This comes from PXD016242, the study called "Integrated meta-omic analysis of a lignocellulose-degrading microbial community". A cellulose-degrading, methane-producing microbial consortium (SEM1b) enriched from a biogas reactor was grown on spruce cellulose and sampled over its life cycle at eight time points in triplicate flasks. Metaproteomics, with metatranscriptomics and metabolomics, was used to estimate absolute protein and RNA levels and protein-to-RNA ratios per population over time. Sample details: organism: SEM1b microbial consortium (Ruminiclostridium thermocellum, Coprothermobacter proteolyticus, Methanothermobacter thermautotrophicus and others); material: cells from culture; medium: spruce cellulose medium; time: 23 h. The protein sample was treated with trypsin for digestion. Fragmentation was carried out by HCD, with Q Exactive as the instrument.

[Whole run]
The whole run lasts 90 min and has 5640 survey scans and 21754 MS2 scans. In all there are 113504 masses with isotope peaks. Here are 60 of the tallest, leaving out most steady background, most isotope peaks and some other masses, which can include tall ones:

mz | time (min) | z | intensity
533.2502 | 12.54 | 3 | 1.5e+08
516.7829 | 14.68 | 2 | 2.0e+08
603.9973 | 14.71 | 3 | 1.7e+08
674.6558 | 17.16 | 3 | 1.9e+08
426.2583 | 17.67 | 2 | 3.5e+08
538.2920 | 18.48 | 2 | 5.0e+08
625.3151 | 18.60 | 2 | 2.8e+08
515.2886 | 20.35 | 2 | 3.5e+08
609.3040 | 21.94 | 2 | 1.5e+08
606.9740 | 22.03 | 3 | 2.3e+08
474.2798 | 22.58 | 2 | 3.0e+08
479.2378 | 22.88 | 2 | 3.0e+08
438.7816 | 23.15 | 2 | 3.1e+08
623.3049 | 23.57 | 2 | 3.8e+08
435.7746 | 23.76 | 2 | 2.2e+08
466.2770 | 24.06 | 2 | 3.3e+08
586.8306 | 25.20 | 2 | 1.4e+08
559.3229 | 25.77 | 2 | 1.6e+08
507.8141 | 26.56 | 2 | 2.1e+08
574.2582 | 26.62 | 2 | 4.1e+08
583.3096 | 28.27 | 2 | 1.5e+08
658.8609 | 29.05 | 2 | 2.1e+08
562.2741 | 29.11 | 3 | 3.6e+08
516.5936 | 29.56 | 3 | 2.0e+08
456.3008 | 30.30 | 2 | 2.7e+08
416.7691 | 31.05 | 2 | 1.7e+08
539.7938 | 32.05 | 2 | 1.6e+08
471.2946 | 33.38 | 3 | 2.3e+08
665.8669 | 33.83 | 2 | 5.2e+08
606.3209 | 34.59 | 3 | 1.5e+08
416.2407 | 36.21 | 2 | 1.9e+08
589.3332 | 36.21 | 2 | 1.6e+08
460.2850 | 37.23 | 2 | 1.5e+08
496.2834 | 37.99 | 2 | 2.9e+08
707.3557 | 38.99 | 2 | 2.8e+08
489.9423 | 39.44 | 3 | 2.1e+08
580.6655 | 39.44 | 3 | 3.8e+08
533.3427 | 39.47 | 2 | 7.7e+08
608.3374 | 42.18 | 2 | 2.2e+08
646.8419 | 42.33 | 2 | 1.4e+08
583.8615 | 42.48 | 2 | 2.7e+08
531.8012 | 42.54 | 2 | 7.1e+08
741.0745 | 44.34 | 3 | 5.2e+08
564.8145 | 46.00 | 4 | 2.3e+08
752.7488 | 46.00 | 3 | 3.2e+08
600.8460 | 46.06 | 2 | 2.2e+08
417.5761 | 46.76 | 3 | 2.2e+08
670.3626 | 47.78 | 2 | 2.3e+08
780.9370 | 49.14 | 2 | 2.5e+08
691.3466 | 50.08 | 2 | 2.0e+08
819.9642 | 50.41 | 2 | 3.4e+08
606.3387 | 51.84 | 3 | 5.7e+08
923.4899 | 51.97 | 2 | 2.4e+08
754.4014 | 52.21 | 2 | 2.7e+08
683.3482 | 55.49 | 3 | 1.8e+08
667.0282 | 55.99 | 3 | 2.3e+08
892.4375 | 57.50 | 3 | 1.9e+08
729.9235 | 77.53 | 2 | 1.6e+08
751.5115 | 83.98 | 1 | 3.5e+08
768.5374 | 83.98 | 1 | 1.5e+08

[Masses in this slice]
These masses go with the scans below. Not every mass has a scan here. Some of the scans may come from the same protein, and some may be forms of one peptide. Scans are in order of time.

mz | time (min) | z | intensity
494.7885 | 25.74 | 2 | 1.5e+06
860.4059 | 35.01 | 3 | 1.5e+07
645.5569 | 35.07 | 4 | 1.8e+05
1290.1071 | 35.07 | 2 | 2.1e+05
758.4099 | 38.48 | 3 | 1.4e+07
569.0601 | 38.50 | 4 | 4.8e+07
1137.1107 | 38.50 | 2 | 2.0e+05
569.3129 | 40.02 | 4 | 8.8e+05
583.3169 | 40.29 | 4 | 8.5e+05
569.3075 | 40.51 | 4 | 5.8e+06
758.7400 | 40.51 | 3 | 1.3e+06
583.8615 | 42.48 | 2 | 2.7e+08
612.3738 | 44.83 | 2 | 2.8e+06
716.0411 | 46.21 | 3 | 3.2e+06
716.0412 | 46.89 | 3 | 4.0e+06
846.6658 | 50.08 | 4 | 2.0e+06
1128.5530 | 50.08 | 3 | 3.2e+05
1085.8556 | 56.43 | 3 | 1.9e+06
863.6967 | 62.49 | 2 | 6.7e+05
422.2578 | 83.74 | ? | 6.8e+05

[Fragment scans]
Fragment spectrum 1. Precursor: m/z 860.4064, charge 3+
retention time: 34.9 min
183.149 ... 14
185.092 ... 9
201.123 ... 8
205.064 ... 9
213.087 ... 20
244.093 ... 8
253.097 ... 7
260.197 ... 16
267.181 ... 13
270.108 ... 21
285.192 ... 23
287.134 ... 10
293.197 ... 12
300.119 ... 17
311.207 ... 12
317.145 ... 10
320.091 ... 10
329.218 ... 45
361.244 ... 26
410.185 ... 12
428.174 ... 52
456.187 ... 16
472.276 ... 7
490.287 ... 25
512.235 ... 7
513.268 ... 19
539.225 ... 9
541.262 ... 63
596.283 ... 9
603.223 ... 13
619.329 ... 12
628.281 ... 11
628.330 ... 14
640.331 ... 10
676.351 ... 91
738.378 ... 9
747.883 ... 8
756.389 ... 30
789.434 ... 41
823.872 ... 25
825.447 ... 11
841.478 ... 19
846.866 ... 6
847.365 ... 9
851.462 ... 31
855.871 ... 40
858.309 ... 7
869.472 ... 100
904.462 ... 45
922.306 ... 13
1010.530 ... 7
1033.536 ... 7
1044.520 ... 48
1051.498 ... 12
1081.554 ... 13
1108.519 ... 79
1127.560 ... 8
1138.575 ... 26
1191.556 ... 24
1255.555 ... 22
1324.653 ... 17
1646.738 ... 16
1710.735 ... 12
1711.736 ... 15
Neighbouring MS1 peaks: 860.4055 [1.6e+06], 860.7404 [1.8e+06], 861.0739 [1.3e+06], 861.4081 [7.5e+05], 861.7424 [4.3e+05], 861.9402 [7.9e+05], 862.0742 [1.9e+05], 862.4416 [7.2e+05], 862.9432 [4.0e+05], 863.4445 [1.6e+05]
Ion assignments: 260.197 = y(2); 361.244 = y(3); 490.287 = y(4); 619.329 = y(5); 676.351 = y(6); 789.434 = y(7); 904.462 = y(8); 1051.498 = y(9); 1108.519 = y(10); 1255.555 = y(11); 628.281 = y(11)++; 1710.735 = y(15); 855.871 = y(15)++; 329.218 = b(3); 628.330 = b(6); 756.389 = b(7); 869.472 = b(8); 1081.554 = b(10); 1138.575 = b(11); 1324.653 = b(12); 472.276 = y(4)-H2O; 1044.520 = y(10)-CH4SO; 1191.556 = y(11)-CH4SO; 596.283 = y(11)-CH4SO++; 1646.738 = y(15)-CH4SO; 823.872 = y(15)-CH4SO++; 846.866 = y(15)-H2O++; 847.365 = y(15)-NH3++; 311.207 = b(3)-H2O; 738.378 = b(7)-H2O; 851.462 = b(8)-H2O; 841.478 = a(8); 185.092 = int PS; 201.123 = int TV; 205.064 = int M[+15.9949]G; 213.087 = int PD; 244.093 = int DQ; 270.108 = int PDG; 300.119 = int PSD; 320.091 = int GM[+15.9949]D; 428.174 = int PSDQ; 456.187 = int PDGW; 541.262 = int PSDQI; 603.223 = int PDGWM[+15.9949]; 1711.736 = y(15) isotope
Peptide candidates:
1. KTVPSDQIPDGWM[+15.9949]GM[+15.9949]DIGEETIK (99%)

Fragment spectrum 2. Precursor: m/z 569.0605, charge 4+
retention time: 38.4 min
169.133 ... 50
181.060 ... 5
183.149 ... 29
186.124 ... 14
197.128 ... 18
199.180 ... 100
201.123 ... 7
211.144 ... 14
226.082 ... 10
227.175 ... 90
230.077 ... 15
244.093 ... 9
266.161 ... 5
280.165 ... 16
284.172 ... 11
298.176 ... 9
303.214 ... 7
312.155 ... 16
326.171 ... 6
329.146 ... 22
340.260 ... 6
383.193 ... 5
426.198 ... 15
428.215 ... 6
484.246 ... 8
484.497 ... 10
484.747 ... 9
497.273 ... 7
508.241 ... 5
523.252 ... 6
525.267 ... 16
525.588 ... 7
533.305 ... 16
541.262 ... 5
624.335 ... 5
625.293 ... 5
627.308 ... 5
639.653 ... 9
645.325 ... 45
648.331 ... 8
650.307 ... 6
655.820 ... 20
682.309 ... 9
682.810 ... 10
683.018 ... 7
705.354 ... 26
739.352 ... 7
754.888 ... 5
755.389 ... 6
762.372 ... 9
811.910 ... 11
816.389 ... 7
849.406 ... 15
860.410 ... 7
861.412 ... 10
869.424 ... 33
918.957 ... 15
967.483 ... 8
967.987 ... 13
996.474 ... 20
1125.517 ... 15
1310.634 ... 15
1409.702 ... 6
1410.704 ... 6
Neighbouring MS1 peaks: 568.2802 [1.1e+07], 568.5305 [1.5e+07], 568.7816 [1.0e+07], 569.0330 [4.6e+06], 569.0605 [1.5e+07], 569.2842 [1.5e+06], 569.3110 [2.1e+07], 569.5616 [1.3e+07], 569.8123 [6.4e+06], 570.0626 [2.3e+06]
Ion assignments: 303.214 = y(2); 533.305 = y(4); 648.331 = y(5); 762.372 = y(6); 849.406 = y(7); 996.474 = y(8); 1125.517 = y(9); 627.308 = y(10)++; 1310.634 = y(11); 655.820 = y(11)++; 1409.702 = y(12); 705.354 = y(12)++; 754.888 = y(13)++; 811.910 = y(14)++; 869.424 = y(15)++; 918.957 = y(16)++; 967.483 = y(17)++; 645.325 = y(17)+++; 484.246 = y(17)++++; 683.018 = y(18)+++; 227.175 = b(2); 340.260 = b(3); 199.180 = a(2); 169.133 = int PV-CO; 183.149 = int LP-CO; 186.124 = int GK; 197.128 = int PV; 211.144 = int LP; 230.077 = int DN; 312.155 = int PVD; 329.146 = int VDN; 426.198 = int PVDN; 428.215 = int VDNV; 525.267 = int PVDNV; 624.335 = int PVDNVV; 484.497 = y(17)++++ isotope; 484.747 = y(17)++++ 2nd isotope; 755.389 = y(13)++ isotope; 967.987 = y(17)++ isotope; 1410.704 = y(12) isotope
Peptide candidates:
1. LLLPVDNVVGKEFSNDTERK (99%)

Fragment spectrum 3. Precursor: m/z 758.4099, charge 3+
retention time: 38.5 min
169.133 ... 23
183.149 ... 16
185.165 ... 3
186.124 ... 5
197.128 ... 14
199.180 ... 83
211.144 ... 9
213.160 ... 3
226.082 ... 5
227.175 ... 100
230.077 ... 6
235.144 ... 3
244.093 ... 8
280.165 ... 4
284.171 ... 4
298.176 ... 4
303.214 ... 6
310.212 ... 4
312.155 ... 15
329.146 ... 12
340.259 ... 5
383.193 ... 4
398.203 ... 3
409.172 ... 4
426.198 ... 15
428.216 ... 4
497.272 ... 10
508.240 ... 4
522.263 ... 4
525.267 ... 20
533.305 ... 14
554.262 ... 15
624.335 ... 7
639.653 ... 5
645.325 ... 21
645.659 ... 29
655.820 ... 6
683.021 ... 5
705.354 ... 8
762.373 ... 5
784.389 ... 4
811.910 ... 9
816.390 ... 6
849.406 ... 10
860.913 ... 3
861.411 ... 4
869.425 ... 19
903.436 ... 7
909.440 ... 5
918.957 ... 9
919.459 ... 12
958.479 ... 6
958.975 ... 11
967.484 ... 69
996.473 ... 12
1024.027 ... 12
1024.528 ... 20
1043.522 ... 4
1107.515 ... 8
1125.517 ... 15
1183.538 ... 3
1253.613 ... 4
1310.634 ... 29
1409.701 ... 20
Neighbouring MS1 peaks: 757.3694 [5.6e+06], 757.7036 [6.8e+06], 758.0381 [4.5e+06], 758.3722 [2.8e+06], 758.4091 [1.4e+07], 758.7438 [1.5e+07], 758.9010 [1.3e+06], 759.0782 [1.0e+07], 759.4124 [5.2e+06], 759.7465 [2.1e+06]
The same neutral mass as scan 2, in a different charge state and at about the same time. Shared peaks include scan 2's y(12), y(12)++, y(14)++, y(15)++, y(16)++, y(17)++, y(17)+++ and y(18)+++.
Ion assignments: 303.214 = y(2); 533.305 = y(4); 762.373 = y(6); 849.406 = y(7); 996.473 = y(8); 1125.517 = y(9); 1253.613 = y(10); 1310.634 = y(11); 655.820 = y(11)++; 1409.701 = y(12); 705.354 = y(12)++; 811.910 = y(14)++; 869.425 = y(15)++; 918.957 = y(16)++; 967.484 = y(17)++; 645.325 = y(17)+++; 1024.027 = y(18)++; 683.021 = y(18)+++; 227.175 = b(2); 340.259 = b(3); 1107.515 = y(9)-H2O; 554.262 = y(9)-H2O++; 860.913 = y(15)-NH3++; 958.479 = y(17)-H2O++; 958.975 = y(17)-NH3++; 199.180 = a(2); 169.133 = int PV-CO; 183.149 = int LP-CO; 186.124 = int GK; 197.128 = int PV; 211.144 = int LP; 230.077 = int DN; 310.212 = int LPV; 312.155 = int PVD; 329.146 = int VDN; 426.198 = int PVDN; 428.216 = int VDNV; 525.267 = int PVDNV; 624.335 = int PVDNVV; 645.659 = y(17)+++ isotope; 861.411 = y(15)-NH3++ isotope; 919.459 = y(16)++ isotope; 1024.528 = y(18)++ isotope
Peptide candidates:
1. LLLPVDNVVGKEFSNDTERK (99%)

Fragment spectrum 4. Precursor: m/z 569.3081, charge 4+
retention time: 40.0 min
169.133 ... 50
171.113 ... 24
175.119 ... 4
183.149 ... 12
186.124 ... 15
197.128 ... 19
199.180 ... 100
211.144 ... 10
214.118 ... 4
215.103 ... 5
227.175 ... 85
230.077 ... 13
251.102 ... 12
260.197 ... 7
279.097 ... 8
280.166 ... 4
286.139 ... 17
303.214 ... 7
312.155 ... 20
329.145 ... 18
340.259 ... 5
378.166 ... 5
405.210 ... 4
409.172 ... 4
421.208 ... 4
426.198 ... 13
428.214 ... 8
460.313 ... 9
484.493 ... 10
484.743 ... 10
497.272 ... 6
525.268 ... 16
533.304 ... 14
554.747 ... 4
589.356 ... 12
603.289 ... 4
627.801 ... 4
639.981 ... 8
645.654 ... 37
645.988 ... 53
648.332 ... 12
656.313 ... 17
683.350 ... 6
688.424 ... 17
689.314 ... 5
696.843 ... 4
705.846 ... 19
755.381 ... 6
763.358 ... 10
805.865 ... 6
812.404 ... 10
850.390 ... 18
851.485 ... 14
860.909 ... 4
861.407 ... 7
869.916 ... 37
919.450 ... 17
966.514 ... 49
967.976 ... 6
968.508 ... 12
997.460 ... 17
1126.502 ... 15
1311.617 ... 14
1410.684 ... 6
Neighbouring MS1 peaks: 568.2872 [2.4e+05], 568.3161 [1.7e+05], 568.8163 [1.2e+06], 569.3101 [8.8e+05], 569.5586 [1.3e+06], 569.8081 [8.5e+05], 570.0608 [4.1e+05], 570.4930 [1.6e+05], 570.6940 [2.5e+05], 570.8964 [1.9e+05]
Against scan 2, the neutral mass is about 0.99 Da heavier. Recurring here: that scan's b(2), b(3), y(2), y(4) and y(5). Moved by the same mass, divided by the ion's charge: that scan's y(6) to 763.358, y(7) to 850.390, y(8) to 997.460, y(9) to 1126.502, y(10)++ to 627.801.
Ion assignments: 303.214 = y(2); 533.304 = y(4); 648.332 = y(5); 763.358 = y(6); 850.390 = y(7); 997.460 = y(8); 1126.502 = y(9); 627.801 = y(10)++; 1311.617 = y(11); 656.313 = y(11)++; 1410.684 = y(12); 705.846 = y(12)++; 755.381 = y(13)++; 812.404 = y(14)++; 869.916 = y(15)++; 919.450 = y(16)++; 967.976 = y(17)++; 645.654 = y(17)+++; 484.493 = y(17)++++; 683.350 = y(18)+++; 227.175 = b(2); 340.259 = b(3); 554.747 = y(9)-H2O++; 696.843 = y(12)-H2O++; 860.909 = y(15)-H2O++; 861.407 = y(15)-NH3++; 199.180 = a(2); 169.133 = int PV-CO; 183.149 = int LP-CO; 186.124 = int GK; 197.128 = int PV; 211.144 = int LP; 214.118 = int NV; 215.103 = int VD; 230.077 = int DN; 312.155 = int PVD; 329.145 = int VDN; 426.198 = int PVDN; 428.214 = int VDNV; 525.268 = int PVDNV; 484.743 = y(17)++++ isotope; 645.988 = y(17)+++ isotope
Peptide candidates:
1. LLLPVDNVVGKEFSN[+0.9840]DTERK (99%)

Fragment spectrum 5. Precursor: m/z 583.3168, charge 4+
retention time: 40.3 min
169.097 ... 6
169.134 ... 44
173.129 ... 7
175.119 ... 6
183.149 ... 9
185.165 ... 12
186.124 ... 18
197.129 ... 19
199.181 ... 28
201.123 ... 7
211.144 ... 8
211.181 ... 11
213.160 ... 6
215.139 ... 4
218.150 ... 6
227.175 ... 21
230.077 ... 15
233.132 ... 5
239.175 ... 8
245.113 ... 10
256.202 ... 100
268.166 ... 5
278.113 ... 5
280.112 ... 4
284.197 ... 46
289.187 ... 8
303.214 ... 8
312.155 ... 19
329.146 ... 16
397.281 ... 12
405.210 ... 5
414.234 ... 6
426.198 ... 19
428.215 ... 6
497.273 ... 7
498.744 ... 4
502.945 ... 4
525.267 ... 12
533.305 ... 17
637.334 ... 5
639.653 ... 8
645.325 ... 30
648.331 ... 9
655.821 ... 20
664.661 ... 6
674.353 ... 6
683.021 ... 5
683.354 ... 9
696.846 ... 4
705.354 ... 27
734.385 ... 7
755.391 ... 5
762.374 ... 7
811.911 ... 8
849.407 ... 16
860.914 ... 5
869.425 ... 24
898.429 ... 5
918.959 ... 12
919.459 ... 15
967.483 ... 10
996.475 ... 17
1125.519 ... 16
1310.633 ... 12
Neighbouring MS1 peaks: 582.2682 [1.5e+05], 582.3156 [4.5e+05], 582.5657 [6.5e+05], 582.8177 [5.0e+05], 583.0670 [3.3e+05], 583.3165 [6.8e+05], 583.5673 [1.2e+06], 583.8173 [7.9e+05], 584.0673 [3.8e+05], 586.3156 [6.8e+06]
Against scan 2, the neutral mass is about 57.03 Da heavier. Recurring here: scan 2's y(11)++, y(12)++, y(14)++, y(15)++, y(16)++, y(17)++, y(17)+++ and y(18)+++. Shifted by that mass: scan 2's b(2) to 284.197, b(3) to 397.281.
Ion assignments: 303.214 = y(2); 533.305 = y(4); 648.331 = y(5); 762.374 = y(6); 849.407 = y(7); 996.475 = y(8); 498.744 = y(8)++; 1125.519 = y(9); 1310.633 = y(11); 655.821 = y(11)++; 705.354 = y(12)++; 811.911 = y(14)++; 869.425 = y(15)++; 918.959 = y(16)++; 967.483 = y(17)++; 645.325 = y(17)+++; 683.021 = y(18)+++; 284.197 = b(2); 397.281 = b(3); 696.846 = y(12)-NH3++; 860.914 = y(15)-NH3++; 256.202 = a(2); 169.134 = int PV-CO; 183.149 = int LP-CO; 186.124 = int GK; 197.129 = int PV; 199.181 = int LL-CO; 211.144 = int LP; 227.175 = int LL; 230.077 = int DN; 312.155 = int PVD; 329.146 = int VDN; 414.234 = int VGKE; 426.198 = int PVDN; 428.215 = int VDNV; 525.267 = int PVDNV; 683.354 = y(18)+++ isotope; 919.459 = y(16)++ isotope
Peptide candidates:
1. [+57.0215]-LLLPVDNVVGKEFSNDTERK (65%)

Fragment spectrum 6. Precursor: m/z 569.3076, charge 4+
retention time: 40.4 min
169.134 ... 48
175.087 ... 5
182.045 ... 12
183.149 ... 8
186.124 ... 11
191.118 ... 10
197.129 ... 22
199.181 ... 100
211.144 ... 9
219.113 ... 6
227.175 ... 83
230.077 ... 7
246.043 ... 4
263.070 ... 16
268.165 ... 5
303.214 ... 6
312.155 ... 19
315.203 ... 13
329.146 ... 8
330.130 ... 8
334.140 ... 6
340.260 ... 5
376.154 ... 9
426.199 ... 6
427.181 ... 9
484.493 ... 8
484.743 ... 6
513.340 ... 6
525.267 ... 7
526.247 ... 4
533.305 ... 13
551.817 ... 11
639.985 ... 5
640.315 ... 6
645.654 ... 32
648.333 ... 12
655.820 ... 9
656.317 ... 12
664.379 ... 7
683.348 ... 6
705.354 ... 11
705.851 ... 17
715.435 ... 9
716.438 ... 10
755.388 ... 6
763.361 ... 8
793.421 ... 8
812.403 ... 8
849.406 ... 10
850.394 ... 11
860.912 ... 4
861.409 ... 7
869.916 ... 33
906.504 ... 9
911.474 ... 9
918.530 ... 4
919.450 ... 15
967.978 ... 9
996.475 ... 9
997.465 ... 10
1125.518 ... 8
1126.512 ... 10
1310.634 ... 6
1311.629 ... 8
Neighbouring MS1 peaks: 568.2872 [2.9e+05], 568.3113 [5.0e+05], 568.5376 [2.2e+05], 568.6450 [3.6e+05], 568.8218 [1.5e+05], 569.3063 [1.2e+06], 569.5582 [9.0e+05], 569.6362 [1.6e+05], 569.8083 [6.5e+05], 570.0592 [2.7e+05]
Same precursor as scan 4 and at about the same time. Shared peaks include scan 4's y(13)++, y(14)++, y(15)++, y(16)++, y(17)++, y(17)+++, y(17)++++ and y(18)+++.
Ion assignments: 303.214 = y(2); 533.305 = y(4); 648.333 = y(5); 763.361 = y(6); 850.394 = y(7); 997.465 = y(8); 1126.512 = y(9); 1311.629 = y(11); 656.317 = y(11)++; 705.851 = y(12)++; 755.388 = y(13)++; 812.403 = y(14)++; 869.916 = y(15)++; 919.450 = y(16)++; 967.978 = y(17)++; 645.654 = y(17)+++; 484.493 = y(17)++++; 683.348 = y(18)+++; 227.175 = b(2); 340.260 = b(3); 860.912 = y(15)-H2O++; 861.409 = y(15)-NH3++; 199.181 = a(2); 169.134 = int PV-CO; 183.149 = int LP-CO; 186.124 = int GK; 197.129 = int PV; 211.144 = int LP; 230.077 = int DN; 312.155 = int PVD; 329.146 = int VDN; 426.199 = int PVDN; 525.267 = int PVDNV; 484.743 = y(17)++++ isotope
Peptide candidates:
1. LLLPVDNVVGKEFSN[+0.9840]DTERK (95%)

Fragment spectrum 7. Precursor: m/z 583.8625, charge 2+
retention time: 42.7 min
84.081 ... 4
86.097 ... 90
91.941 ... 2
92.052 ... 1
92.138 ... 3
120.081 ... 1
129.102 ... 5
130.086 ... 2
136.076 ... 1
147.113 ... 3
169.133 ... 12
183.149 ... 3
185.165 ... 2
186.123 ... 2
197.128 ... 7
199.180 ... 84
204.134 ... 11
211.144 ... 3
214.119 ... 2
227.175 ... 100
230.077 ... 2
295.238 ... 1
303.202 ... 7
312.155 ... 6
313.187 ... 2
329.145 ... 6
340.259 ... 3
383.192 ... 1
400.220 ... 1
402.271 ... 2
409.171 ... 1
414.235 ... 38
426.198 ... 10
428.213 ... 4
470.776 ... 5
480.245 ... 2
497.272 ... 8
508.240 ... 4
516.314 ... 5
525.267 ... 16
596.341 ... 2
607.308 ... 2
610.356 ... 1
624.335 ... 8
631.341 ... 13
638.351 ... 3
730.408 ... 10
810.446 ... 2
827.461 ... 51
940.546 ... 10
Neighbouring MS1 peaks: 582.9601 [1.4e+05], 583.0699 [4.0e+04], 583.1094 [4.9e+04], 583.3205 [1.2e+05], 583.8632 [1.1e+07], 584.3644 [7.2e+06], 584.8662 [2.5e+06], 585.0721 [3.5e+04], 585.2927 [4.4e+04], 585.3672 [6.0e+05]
Relative to scan 3, this peptide measures about 1106.50 Da lighter. Shared peaks include that scan's b(2) and b(3). Moved by the same mass, divided by the ion's charge: that scan's y(10) to 147.113 (y(1) here), y(11) to 204.134 (y(2) here), y(12) to 303.202 (y(3) here), y(17)++ to 414.235 (y(8)++ here), y(18)++ to 470.776 (y(9)++ here).
Ion assignments: 147.113 = y(1); 204.134 = y(2); 303.202 = y(3); 402.271 = y(4); 516.314 = y(5); 631.341 = y(6); 730.408 = y(7); 827.461 = y(8); 414.235 = y(8)++; 940.546 = y(9); 470.776 = y(9)++; 227.175 = b(2); 340.259 = b(3); 129.102 = y(1)-H2O; 130.086 = y(1)-NH3; 186.123 = y(2)-H2O; 199.180 = a(2); 169.133 = int PV-CO; 183.149 = int LP-CO; 197.128 = int PV; 211.144 = int LP; 214.119 = int NV; 230.077 = int DN; 312.155 = int PVD; 313.187 = int NVV; 329.145 = int VDN; 426.198 = int PVDN; 428.213 = int VDNV; 525.267 = int PVDNV; 624.335 = int PVDNVV; 84.081 = immonium K-NH3; 86.097 = immonium L/I
Peptide candidates:
1. LLLPVDNVVGK (99%)

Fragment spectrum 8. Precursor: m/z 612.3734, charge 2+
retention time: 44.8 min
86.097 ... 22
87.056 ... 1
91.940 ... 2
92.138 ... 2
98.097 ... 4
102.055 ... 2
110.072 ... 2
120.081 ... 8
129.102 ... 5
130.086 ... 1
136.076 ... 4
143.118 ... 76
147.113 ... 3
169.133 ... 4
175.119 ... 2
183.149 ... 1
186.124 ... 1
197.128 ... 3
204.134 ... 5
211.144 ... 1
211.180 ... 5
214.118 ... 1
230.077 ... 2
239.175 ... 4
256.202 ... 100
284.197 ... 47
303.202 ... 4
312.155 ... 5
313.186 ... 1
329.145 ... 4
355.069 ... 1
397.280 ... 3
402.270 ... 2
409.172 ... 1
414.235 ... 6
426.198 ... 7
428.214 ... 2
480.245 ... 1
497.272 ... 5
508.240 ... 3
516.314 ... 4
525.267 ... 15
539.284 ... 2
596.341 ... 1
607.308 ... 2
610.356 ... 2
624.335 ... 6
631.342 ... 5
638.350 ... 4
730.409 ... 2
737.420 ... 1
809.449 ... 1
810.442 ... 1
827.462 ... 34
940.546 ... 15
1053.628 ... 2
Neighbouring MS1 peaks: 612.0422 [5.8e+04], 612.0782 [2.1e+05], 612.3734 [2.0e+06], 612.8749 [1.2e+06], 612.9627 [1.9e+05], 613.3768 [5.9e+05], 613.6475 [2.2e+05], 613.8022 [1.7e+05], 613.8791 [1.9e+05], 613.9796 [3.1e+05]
Compared with scan 7, the neutral mass is about 57.02 Da heavier. Recurring here: scan 7's y(3), y(4), y(5), y(6), y(7), y(8), y(8)++ and y(9). Shifted by that mass: that scan's b(2) to 284.197, b(3) to 397.280.
Ion assignments: 147.113 = y(1); 204.134 = y(2); 303.202 = y(3); 402.270 = y(4); 516.314 = y(5); 631.342 = y(6); 730.409 = y(7); 827.462 = y(8); 414.235 = y(8)++; 940.546 = y(9); 1053.628 = y(10); 284.197 = b(2); 397.280 = b(3); 129.102 = y(1)-H2O; 130.086 = y(1)-NH3; 186.124 = y(2)-H2O; 809.449 = y(8)-H2O; 810.442 = y(8)-NH3; 143.118 = a(1); 256.202 = a(2); 169.133 = int PV-CO; 183.149 = int LP-CO; 197.128 = int PV; 211.144 = int LP; 214.118 = int NV; 230.077 = int DN; 312.155 = int PVD; 313.186 = int NVV; 329.145 = int VDN; 426.198 = int PVDN; 428.214 = int VDNV; 525.267 = int PVDNV; 624.335 = int PVDNVV; 86.097 = immonium L/I; 87.056 = immonium N
Peptide candidates:
1. [+57.0215]-LLLPVDNVVGK (85%)

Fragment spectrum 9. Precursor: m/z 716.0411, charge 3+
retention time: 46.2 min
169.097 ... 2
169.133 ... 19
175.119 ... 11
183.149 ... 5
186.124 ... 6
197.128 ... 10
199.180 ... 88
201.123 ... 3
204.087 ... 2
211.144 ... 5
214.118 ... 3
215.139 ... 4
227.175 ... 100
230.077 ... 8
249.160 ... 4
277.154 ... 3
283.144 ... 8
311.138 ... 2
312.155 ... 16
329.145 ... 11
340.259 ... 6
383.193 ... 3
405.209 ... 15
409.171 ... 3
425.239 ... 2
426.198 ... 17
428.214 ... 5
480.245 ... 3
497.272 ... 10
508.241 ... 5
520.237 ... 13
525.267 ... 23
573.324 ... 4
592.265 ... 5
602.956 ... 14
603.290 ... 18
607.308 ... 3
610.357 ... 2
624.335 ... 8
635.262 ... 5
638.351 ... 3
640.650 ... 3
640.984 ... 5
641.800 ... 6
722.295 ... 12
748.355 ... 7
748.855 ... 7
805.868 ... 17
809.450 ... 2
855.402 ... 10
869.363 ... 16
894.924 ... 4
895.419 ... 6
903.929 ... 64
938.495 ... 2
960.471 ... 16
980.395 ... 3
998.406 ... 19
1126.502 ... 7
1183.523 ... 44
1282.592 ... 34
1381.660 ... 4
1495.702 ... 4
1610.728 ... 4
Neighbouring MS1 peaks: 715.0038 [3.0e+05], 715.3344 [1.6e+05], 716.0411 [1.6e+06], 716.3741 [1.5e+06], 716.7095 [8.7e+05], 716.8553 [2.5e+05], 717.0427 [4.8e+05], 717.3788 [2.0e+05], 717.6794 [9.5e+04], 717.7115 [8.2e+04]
Against scan 6, the neutral mass is about 128.10 Da lighter. Recurring here: that scan's b(2) and b(3). Shifted by that mass: that scan's y(2) to 175.119 (y(1) here), y(4) to 405.209 (y(3) here), y(5) to 520.237 (y(4) here), y(6) to 635.262 (y(5) here), y(7) to 722.295 (y(6) here).
Ion assignments: 175.119 = y(1); 405.209 = y(3); 520.237 = y(4); 635.262 = y(5); 722.295 = y(6); 869.363 = y(7); 998.406 = y(8); 1126.502 = y(9); 1183.523 = y(10); 592.265 = y(10)++; 1282.592 = y(11); 641.800 = y(11)++; 1381.660 = y(12); 1495.702 = y(13); 748.355 = y(13)++; 1610.728 = y(14); 805.868 = y(14)++; 855.402 = y(15)++; 903.929 = y(16)++; 602.956 = y(16)+++; 960.471 = y(17)++; 640.650 = y(17)+++; 227.175 = b(2); 340.259 = b(3); 980.395 = y(8)-H2O; 894.924 = y(16)-H2O++; 895.419 = y(16)-NH3++; 199.180 = a(2); 169.133 = int PV-CO; 183.149 = int LP-CO; 186.124 = int GK; 197.128 = int PV; 211.144 = int LP; 214.118 = int NV; 230.077 = int DN; 312.155 = int PVD; 329.145 = int VDN; 425.239 = int LPVD; 426.198 = int PVDN; 428.214 = int VDNV; 525.267 = int PVDNV; 624.335 = int PVDNVV; 603.290 = y(16)+++ isotope; 640.984 = y(17)+++ isotope; 748.855 = y(13)++ isotope
Peptide candidates:
1. LLLPVDNVVGKEFSN[+0.9840]DTER (99%)

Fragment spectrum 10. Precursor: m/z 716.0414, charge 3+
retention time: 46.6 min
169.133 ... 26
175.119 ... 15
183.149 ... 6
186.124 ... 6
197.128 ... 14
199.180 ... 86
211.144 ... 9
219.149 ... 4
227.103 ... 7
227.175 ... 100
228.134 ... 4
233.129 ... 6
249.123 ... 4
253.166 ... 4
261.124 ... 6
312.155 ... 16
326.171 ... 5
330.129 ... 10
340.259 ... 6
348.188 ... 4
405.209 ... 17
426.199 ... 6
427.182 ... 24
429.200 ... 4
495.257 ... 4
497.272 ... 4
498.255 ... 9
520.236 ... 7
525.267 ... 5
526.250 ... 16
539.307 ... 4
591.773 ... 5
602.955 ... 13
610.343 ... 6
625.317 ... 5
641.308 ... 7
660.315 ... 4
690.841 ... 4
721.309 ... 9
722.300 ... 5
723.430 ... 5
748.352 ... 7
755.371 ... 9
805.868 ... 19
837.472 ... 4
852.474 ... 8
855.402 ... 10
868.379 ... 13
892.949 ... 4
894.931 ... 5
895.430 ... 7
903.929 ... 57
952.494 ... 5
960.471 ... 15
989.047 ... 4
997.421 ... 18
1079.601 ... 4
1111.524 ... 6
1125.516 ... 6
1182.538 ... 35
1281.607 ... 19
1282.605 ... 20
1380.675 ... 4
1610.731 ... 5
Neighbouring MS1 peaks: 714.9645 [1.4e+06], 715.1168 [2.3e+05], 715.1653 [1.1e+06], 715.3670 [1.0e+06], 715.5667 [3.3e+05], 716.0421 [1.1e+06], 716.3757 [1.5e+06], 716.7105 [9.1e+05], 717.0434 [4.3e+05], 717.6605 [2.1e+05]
Same precursor as scan 9 and at about the same time. A modification may sit on another residue here, which would move the fragments between the two sites. Shared peaks include that scan's y(4), y(13)++, y(14), y(14)++, y(15)++, y(16)++, y(16)+++ and y(17)++.
Ion assignments: 175.119 = y(1); 405.209 = y(3); 520.236 = y(4); 721.309 = y(6); 868.379 = y(7); 997.421 = y(8); 1125.516 = y(9); 1182.538 = y(10); 591.773 = y(10)++; 1281.607 = y(11); 641.308 = y(11)++; 1380.675 = y(12); 690.841 = y(12)++; 748.352 = y(13)++; 1610.731 = y(14); 805.868 = y(14)++; 855.402 = y(15)++; 903.929 = y(16)++; 602.955 = y(16)+++; 960.471 = y(17)++; 227.175 = b(2); 340.259 = b(3); 894.931 = y(16)-H2O++; 199.180 = a(2); 169.133 = int PV-CO; 183.149 = int LP-CO; 186.124 = int GK; 197.128 = int PV; 211.144 = int LP; 312.155 = int PVD; 330.129 = int VDN[+0.9840]; 427.182 = int PVDN[+0.9840]; 429.200 = int VDN[+0.9840]V; 526.250 = int PVDN[+0.9840]V; 625.317 = int PVDN[+0.9840]VV; 895.430 = y(16)-H2O++ isotope; 1282.605 = y(11) isotope
Peptide candidates:
1. LLLPVDN[+0.9840]VVGKEFSNDTER (99%)

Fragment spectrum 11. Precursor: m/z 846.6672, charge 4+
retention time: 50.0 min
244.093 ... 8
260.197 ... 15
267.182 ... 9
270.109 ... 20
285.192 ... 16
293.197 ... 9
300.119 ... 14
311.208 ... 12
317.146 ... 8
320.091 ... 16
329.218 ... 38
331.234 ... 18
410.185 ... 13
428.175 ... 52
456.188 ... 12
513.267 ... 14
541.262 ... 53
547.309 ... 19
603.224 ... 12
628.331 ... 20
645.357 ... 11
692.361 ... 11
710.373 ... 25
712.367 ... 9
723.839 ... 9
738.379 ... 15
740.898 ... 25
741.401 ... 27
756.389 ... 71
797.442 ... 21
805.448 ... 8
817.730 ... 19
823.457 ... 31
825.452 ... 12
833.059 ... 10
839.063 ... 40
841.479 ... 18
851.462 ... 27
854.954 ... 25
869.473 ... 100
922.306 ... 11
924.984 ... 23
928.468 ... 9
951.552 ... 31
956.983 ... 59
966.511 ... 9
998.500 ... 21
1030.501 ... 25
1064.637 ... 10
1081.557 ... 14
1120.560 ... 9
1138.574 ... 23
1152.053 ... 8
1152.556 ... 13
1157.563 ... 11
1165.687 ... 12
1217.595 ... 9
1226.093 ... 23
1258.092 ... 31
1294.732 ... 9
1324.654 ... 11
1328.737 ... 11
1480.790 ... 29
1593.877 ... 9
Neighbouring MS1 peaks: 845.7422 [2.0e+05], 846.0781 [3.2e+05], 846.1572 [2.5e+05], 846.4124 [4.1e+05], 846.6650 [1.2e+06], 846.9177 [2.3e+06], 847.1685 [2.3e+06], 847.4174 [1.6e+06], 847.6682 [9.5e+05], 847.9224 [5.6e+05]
Against scan 1, this peptide measures about 804.44 Da heavier. Shared peaks include that scan's b(3), b(6), b(7), b(8), b(10), b(11), b(12) and y(2). Moved by the same mass, divided by the ion's charge: scan 1's y(3) to 1165.687 (y(10) here), y(4) to 1294.732 (y(11) here), y(6) to 1480.790 (y(13) here), y(7) to 1593.877 (y(14) here), y(11)++ to 1030.501 (y(18)++ here).
Ion assignments: 260.197 = y(2); 331.234 = y(3); 547.309 = y(5); 710.373 = y(6); 823.457 = y(7); 951.552 = y(8); 1064.637 = y(9); 1165.687 = y(10); 1294.732 = y(11); 1480.790 = y(13); 740.898 = y(13)++; 1593.877 = y(14); 797.442 = y(14)++; 854.954 = y(15)++; 928.468 = y(16)++; 956.983 = y(17)++; 1030.501 = y(18)++; 1152.053 = y(20)++; 1258.092 = y(22)++; 839.063 = y(22)+++; 329.218 = b(3); 628.331 = b(6); 756.389 = b(7); 869.473 = b(8); 1081.557 = b(10); 1138.574 = b(11); 1324.654 = b(12); 692.361 = y(6)-H2O; 805.448 = y(7)-H2O; 924.984 = y(17)-CH4SO++; 998.500 = y(18)-CH4SO++; 1226.093 = y(22)-CH4SO++; 311.208 = b(3)-H2O; 738.379 = b(7)-H2O; 851.462 = b(8)-H2O; 1120.560 = b(11)-H2O; 841.479 = a(8); 244.093 = int DQ; 270.109 = int PDG; 300.119 = int PSD; 320.091 = int GM[+15.9949]D; 428.175 = int PSDQ; 456.188 = int PDGW; 541.262 = int PSDQI; 603.224 = int PDGWM[+15.9949]; 741.401 = y(13)++ isotope; 1152.556 = y(20)++ isotope
Peptide candidates:
1. KTVPSDQIPDGWM[+15.9949]GM[+15.9949]DIGEETIKLYSEAIK (99%)

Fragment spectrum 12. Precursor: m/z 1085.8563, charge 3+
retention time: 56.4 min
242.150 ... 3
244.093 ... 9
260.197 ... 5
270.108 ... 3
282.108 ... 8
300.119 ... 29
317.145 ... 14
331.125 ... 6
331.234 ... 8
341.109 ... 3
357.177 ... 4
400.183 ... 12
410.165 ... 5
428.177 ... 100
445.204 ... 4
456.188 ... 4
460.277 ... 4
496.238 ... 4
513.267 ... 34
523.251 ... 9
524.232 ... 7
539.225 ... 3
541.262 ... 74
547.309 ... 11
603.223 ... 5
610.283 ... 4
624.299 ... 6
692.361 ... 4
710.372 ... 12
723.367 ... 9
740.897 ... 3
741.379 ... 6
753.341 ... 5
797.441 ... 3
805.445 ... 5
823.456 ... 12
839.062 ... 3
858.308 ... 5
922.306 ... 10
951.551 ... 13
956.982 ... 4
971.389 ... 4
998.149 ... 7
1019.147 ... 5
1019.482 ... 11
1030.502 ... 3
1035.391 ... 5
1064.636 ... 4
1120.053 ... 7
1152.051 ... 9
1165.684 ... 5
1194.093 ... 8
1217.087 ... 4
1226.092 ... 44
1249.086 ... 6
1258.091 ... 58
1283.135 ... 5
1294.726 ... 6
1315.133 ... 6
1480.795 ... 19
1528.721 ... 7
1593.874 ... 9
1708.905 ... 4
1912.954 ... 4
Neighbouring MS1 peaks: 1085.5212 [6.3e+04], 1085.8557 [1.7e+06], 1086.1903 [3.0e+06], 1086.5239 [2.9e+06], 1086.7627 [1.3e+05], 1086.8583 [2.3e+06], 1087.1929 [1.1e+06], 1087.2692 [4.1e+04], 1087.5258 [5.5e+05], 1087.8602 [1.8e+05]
Compared with scan 11, the neutral mass is about 128.09 Da lighter. Recurring here: that scan's y(13), y(13)++, y(14), y(14)++, y(17)++, y(18)++, y(20)++ and y(22)++. Moved by the same mass: that scan's b(8) to 741.379 (b(7) here).
Ion assignments: 260.197 = y(2); 331.234 = y(3); 460.277 = y(4); 547.309 = y(5); 710.372 = y(6); 823.456 = y(7); 951.551 = y(8); 1064.636 = y(9); 1165.684 = y(10); 1294.726 = y(11); 1480.795 = y(13); 740.897 = y(13)++; 1593.874 = y(14); 797.441 = y(14)++; 1708.905 = y(15); 1912.954 = y(17); 956.982 = y(17)++; 1030.502 = y(18)++; 1152.051 = y(20)++; 1258.091 = y(22)++; 1019.147 = y(27)+++; 741.379 = b(7); 692.361 = y(6)-H2O; 805.445 = y(7)-H2O; 1120.053 = y(20)-CH4SO++; 1226.092 = y(22)-CH4SO++; 1249.086 = y(22)-H2O++; 610.283 = b(6)-H2O; 723.367 = b(7)-H2O; 270.108 = int PDG; 282.108 = int PSD-H2O; 300.119 = int PSD; 331.125 = int SDQ; 357.177 = int DQI; 428.177 = int PSDQ; 456.188 = int PDGW; 541.262 = int PSDQI; 603.223 = int PDGWM[+15.9949]; 1019.482 = y(27)+++ isotope
Peptide candidates:
1. TVPSDQIPDGWM[+15.9949]GM[+15.9949]DIGEETIKLYSEAIK (98%)

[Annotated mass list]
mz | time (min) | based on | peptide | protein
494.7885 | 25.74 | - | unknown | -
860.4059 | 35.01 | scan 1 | KTVPSDQIPDGWM[+15.9949]GM[+15.9949]DIGEETIK | pgk
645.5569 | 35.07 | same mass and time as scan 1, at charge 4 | KTVPSDQIPDGWM[+15.9949]GM[+15.9949]DIGEETIK | pgk
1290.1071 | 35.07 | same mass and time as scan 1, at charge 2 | KTVPSDQIPDGWM[+15.9949]GM[+15.9949]DIGEETIK | pgk
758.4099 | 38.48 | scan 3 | LLLPVDNVVGKEFSNDTERK | pgk
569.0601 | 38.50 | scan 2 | LLLPVDNVVGKEFSNDTERK | pgk
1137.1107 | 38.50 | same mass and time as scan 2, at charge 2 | LLLPVDNVVGKEFSNDTERK | pgk
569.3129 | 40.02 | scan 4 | LLLPVDNVVGKEFSN[+0.9840]DTERK | pgk
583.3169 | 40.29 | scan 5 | [+57.0215]-LLLPVDNVVGKEFSNDTERK (uncertain) | pgk, if the peptide is right
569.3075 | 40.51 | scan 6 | LLLPVDNVVGKEFSN[+0.9840]DTERK | pgk
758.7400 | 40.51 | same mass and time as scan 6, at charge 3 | LLLPVDNVVGKEFSN[+0.9840]DTERK | pgk
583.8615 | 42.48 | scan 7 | LLLPVDNVVGK | pgk
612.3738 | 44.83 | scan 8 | [+57.0215]-LLLPVDNVVGK | pgk
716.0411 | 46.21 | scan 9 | LLLPVDNVVGKEFSN[+0.9840]DTER | pgk
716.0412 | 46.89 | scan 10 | LLLPVDN[+0.9840]VVGKEFSNDTER | pgk
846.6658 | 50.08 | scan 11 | KTVPSDQIPDGWM[+15.9949]GM[+15.9949]DIGEETIKLYSEAIK | pgk
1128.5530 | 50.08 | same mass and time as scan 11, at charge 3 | KTVPSDQIPDGWM[+15.9949]GM[+15.9949]DIGEETIKLYSEAIK | pgk
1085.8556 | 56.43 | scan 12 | TVPSDQIPDGWM[+15.9949]GM[+15.9949]DIGEETIKLYSEAIK | pgk
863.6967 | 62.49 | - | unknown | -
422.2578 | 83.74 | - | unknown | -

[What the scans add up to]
- Scans 1, 2, 3, 4, 6, 7, 8, 9, 10, 11 and 12: 6 peptides of Phosphoglycerate kinase (pgk, A3DBQ0, Acetivibrio thermocellus). These scans cover residues 264-312 of its 397 residues. Scan 5 may belong here too.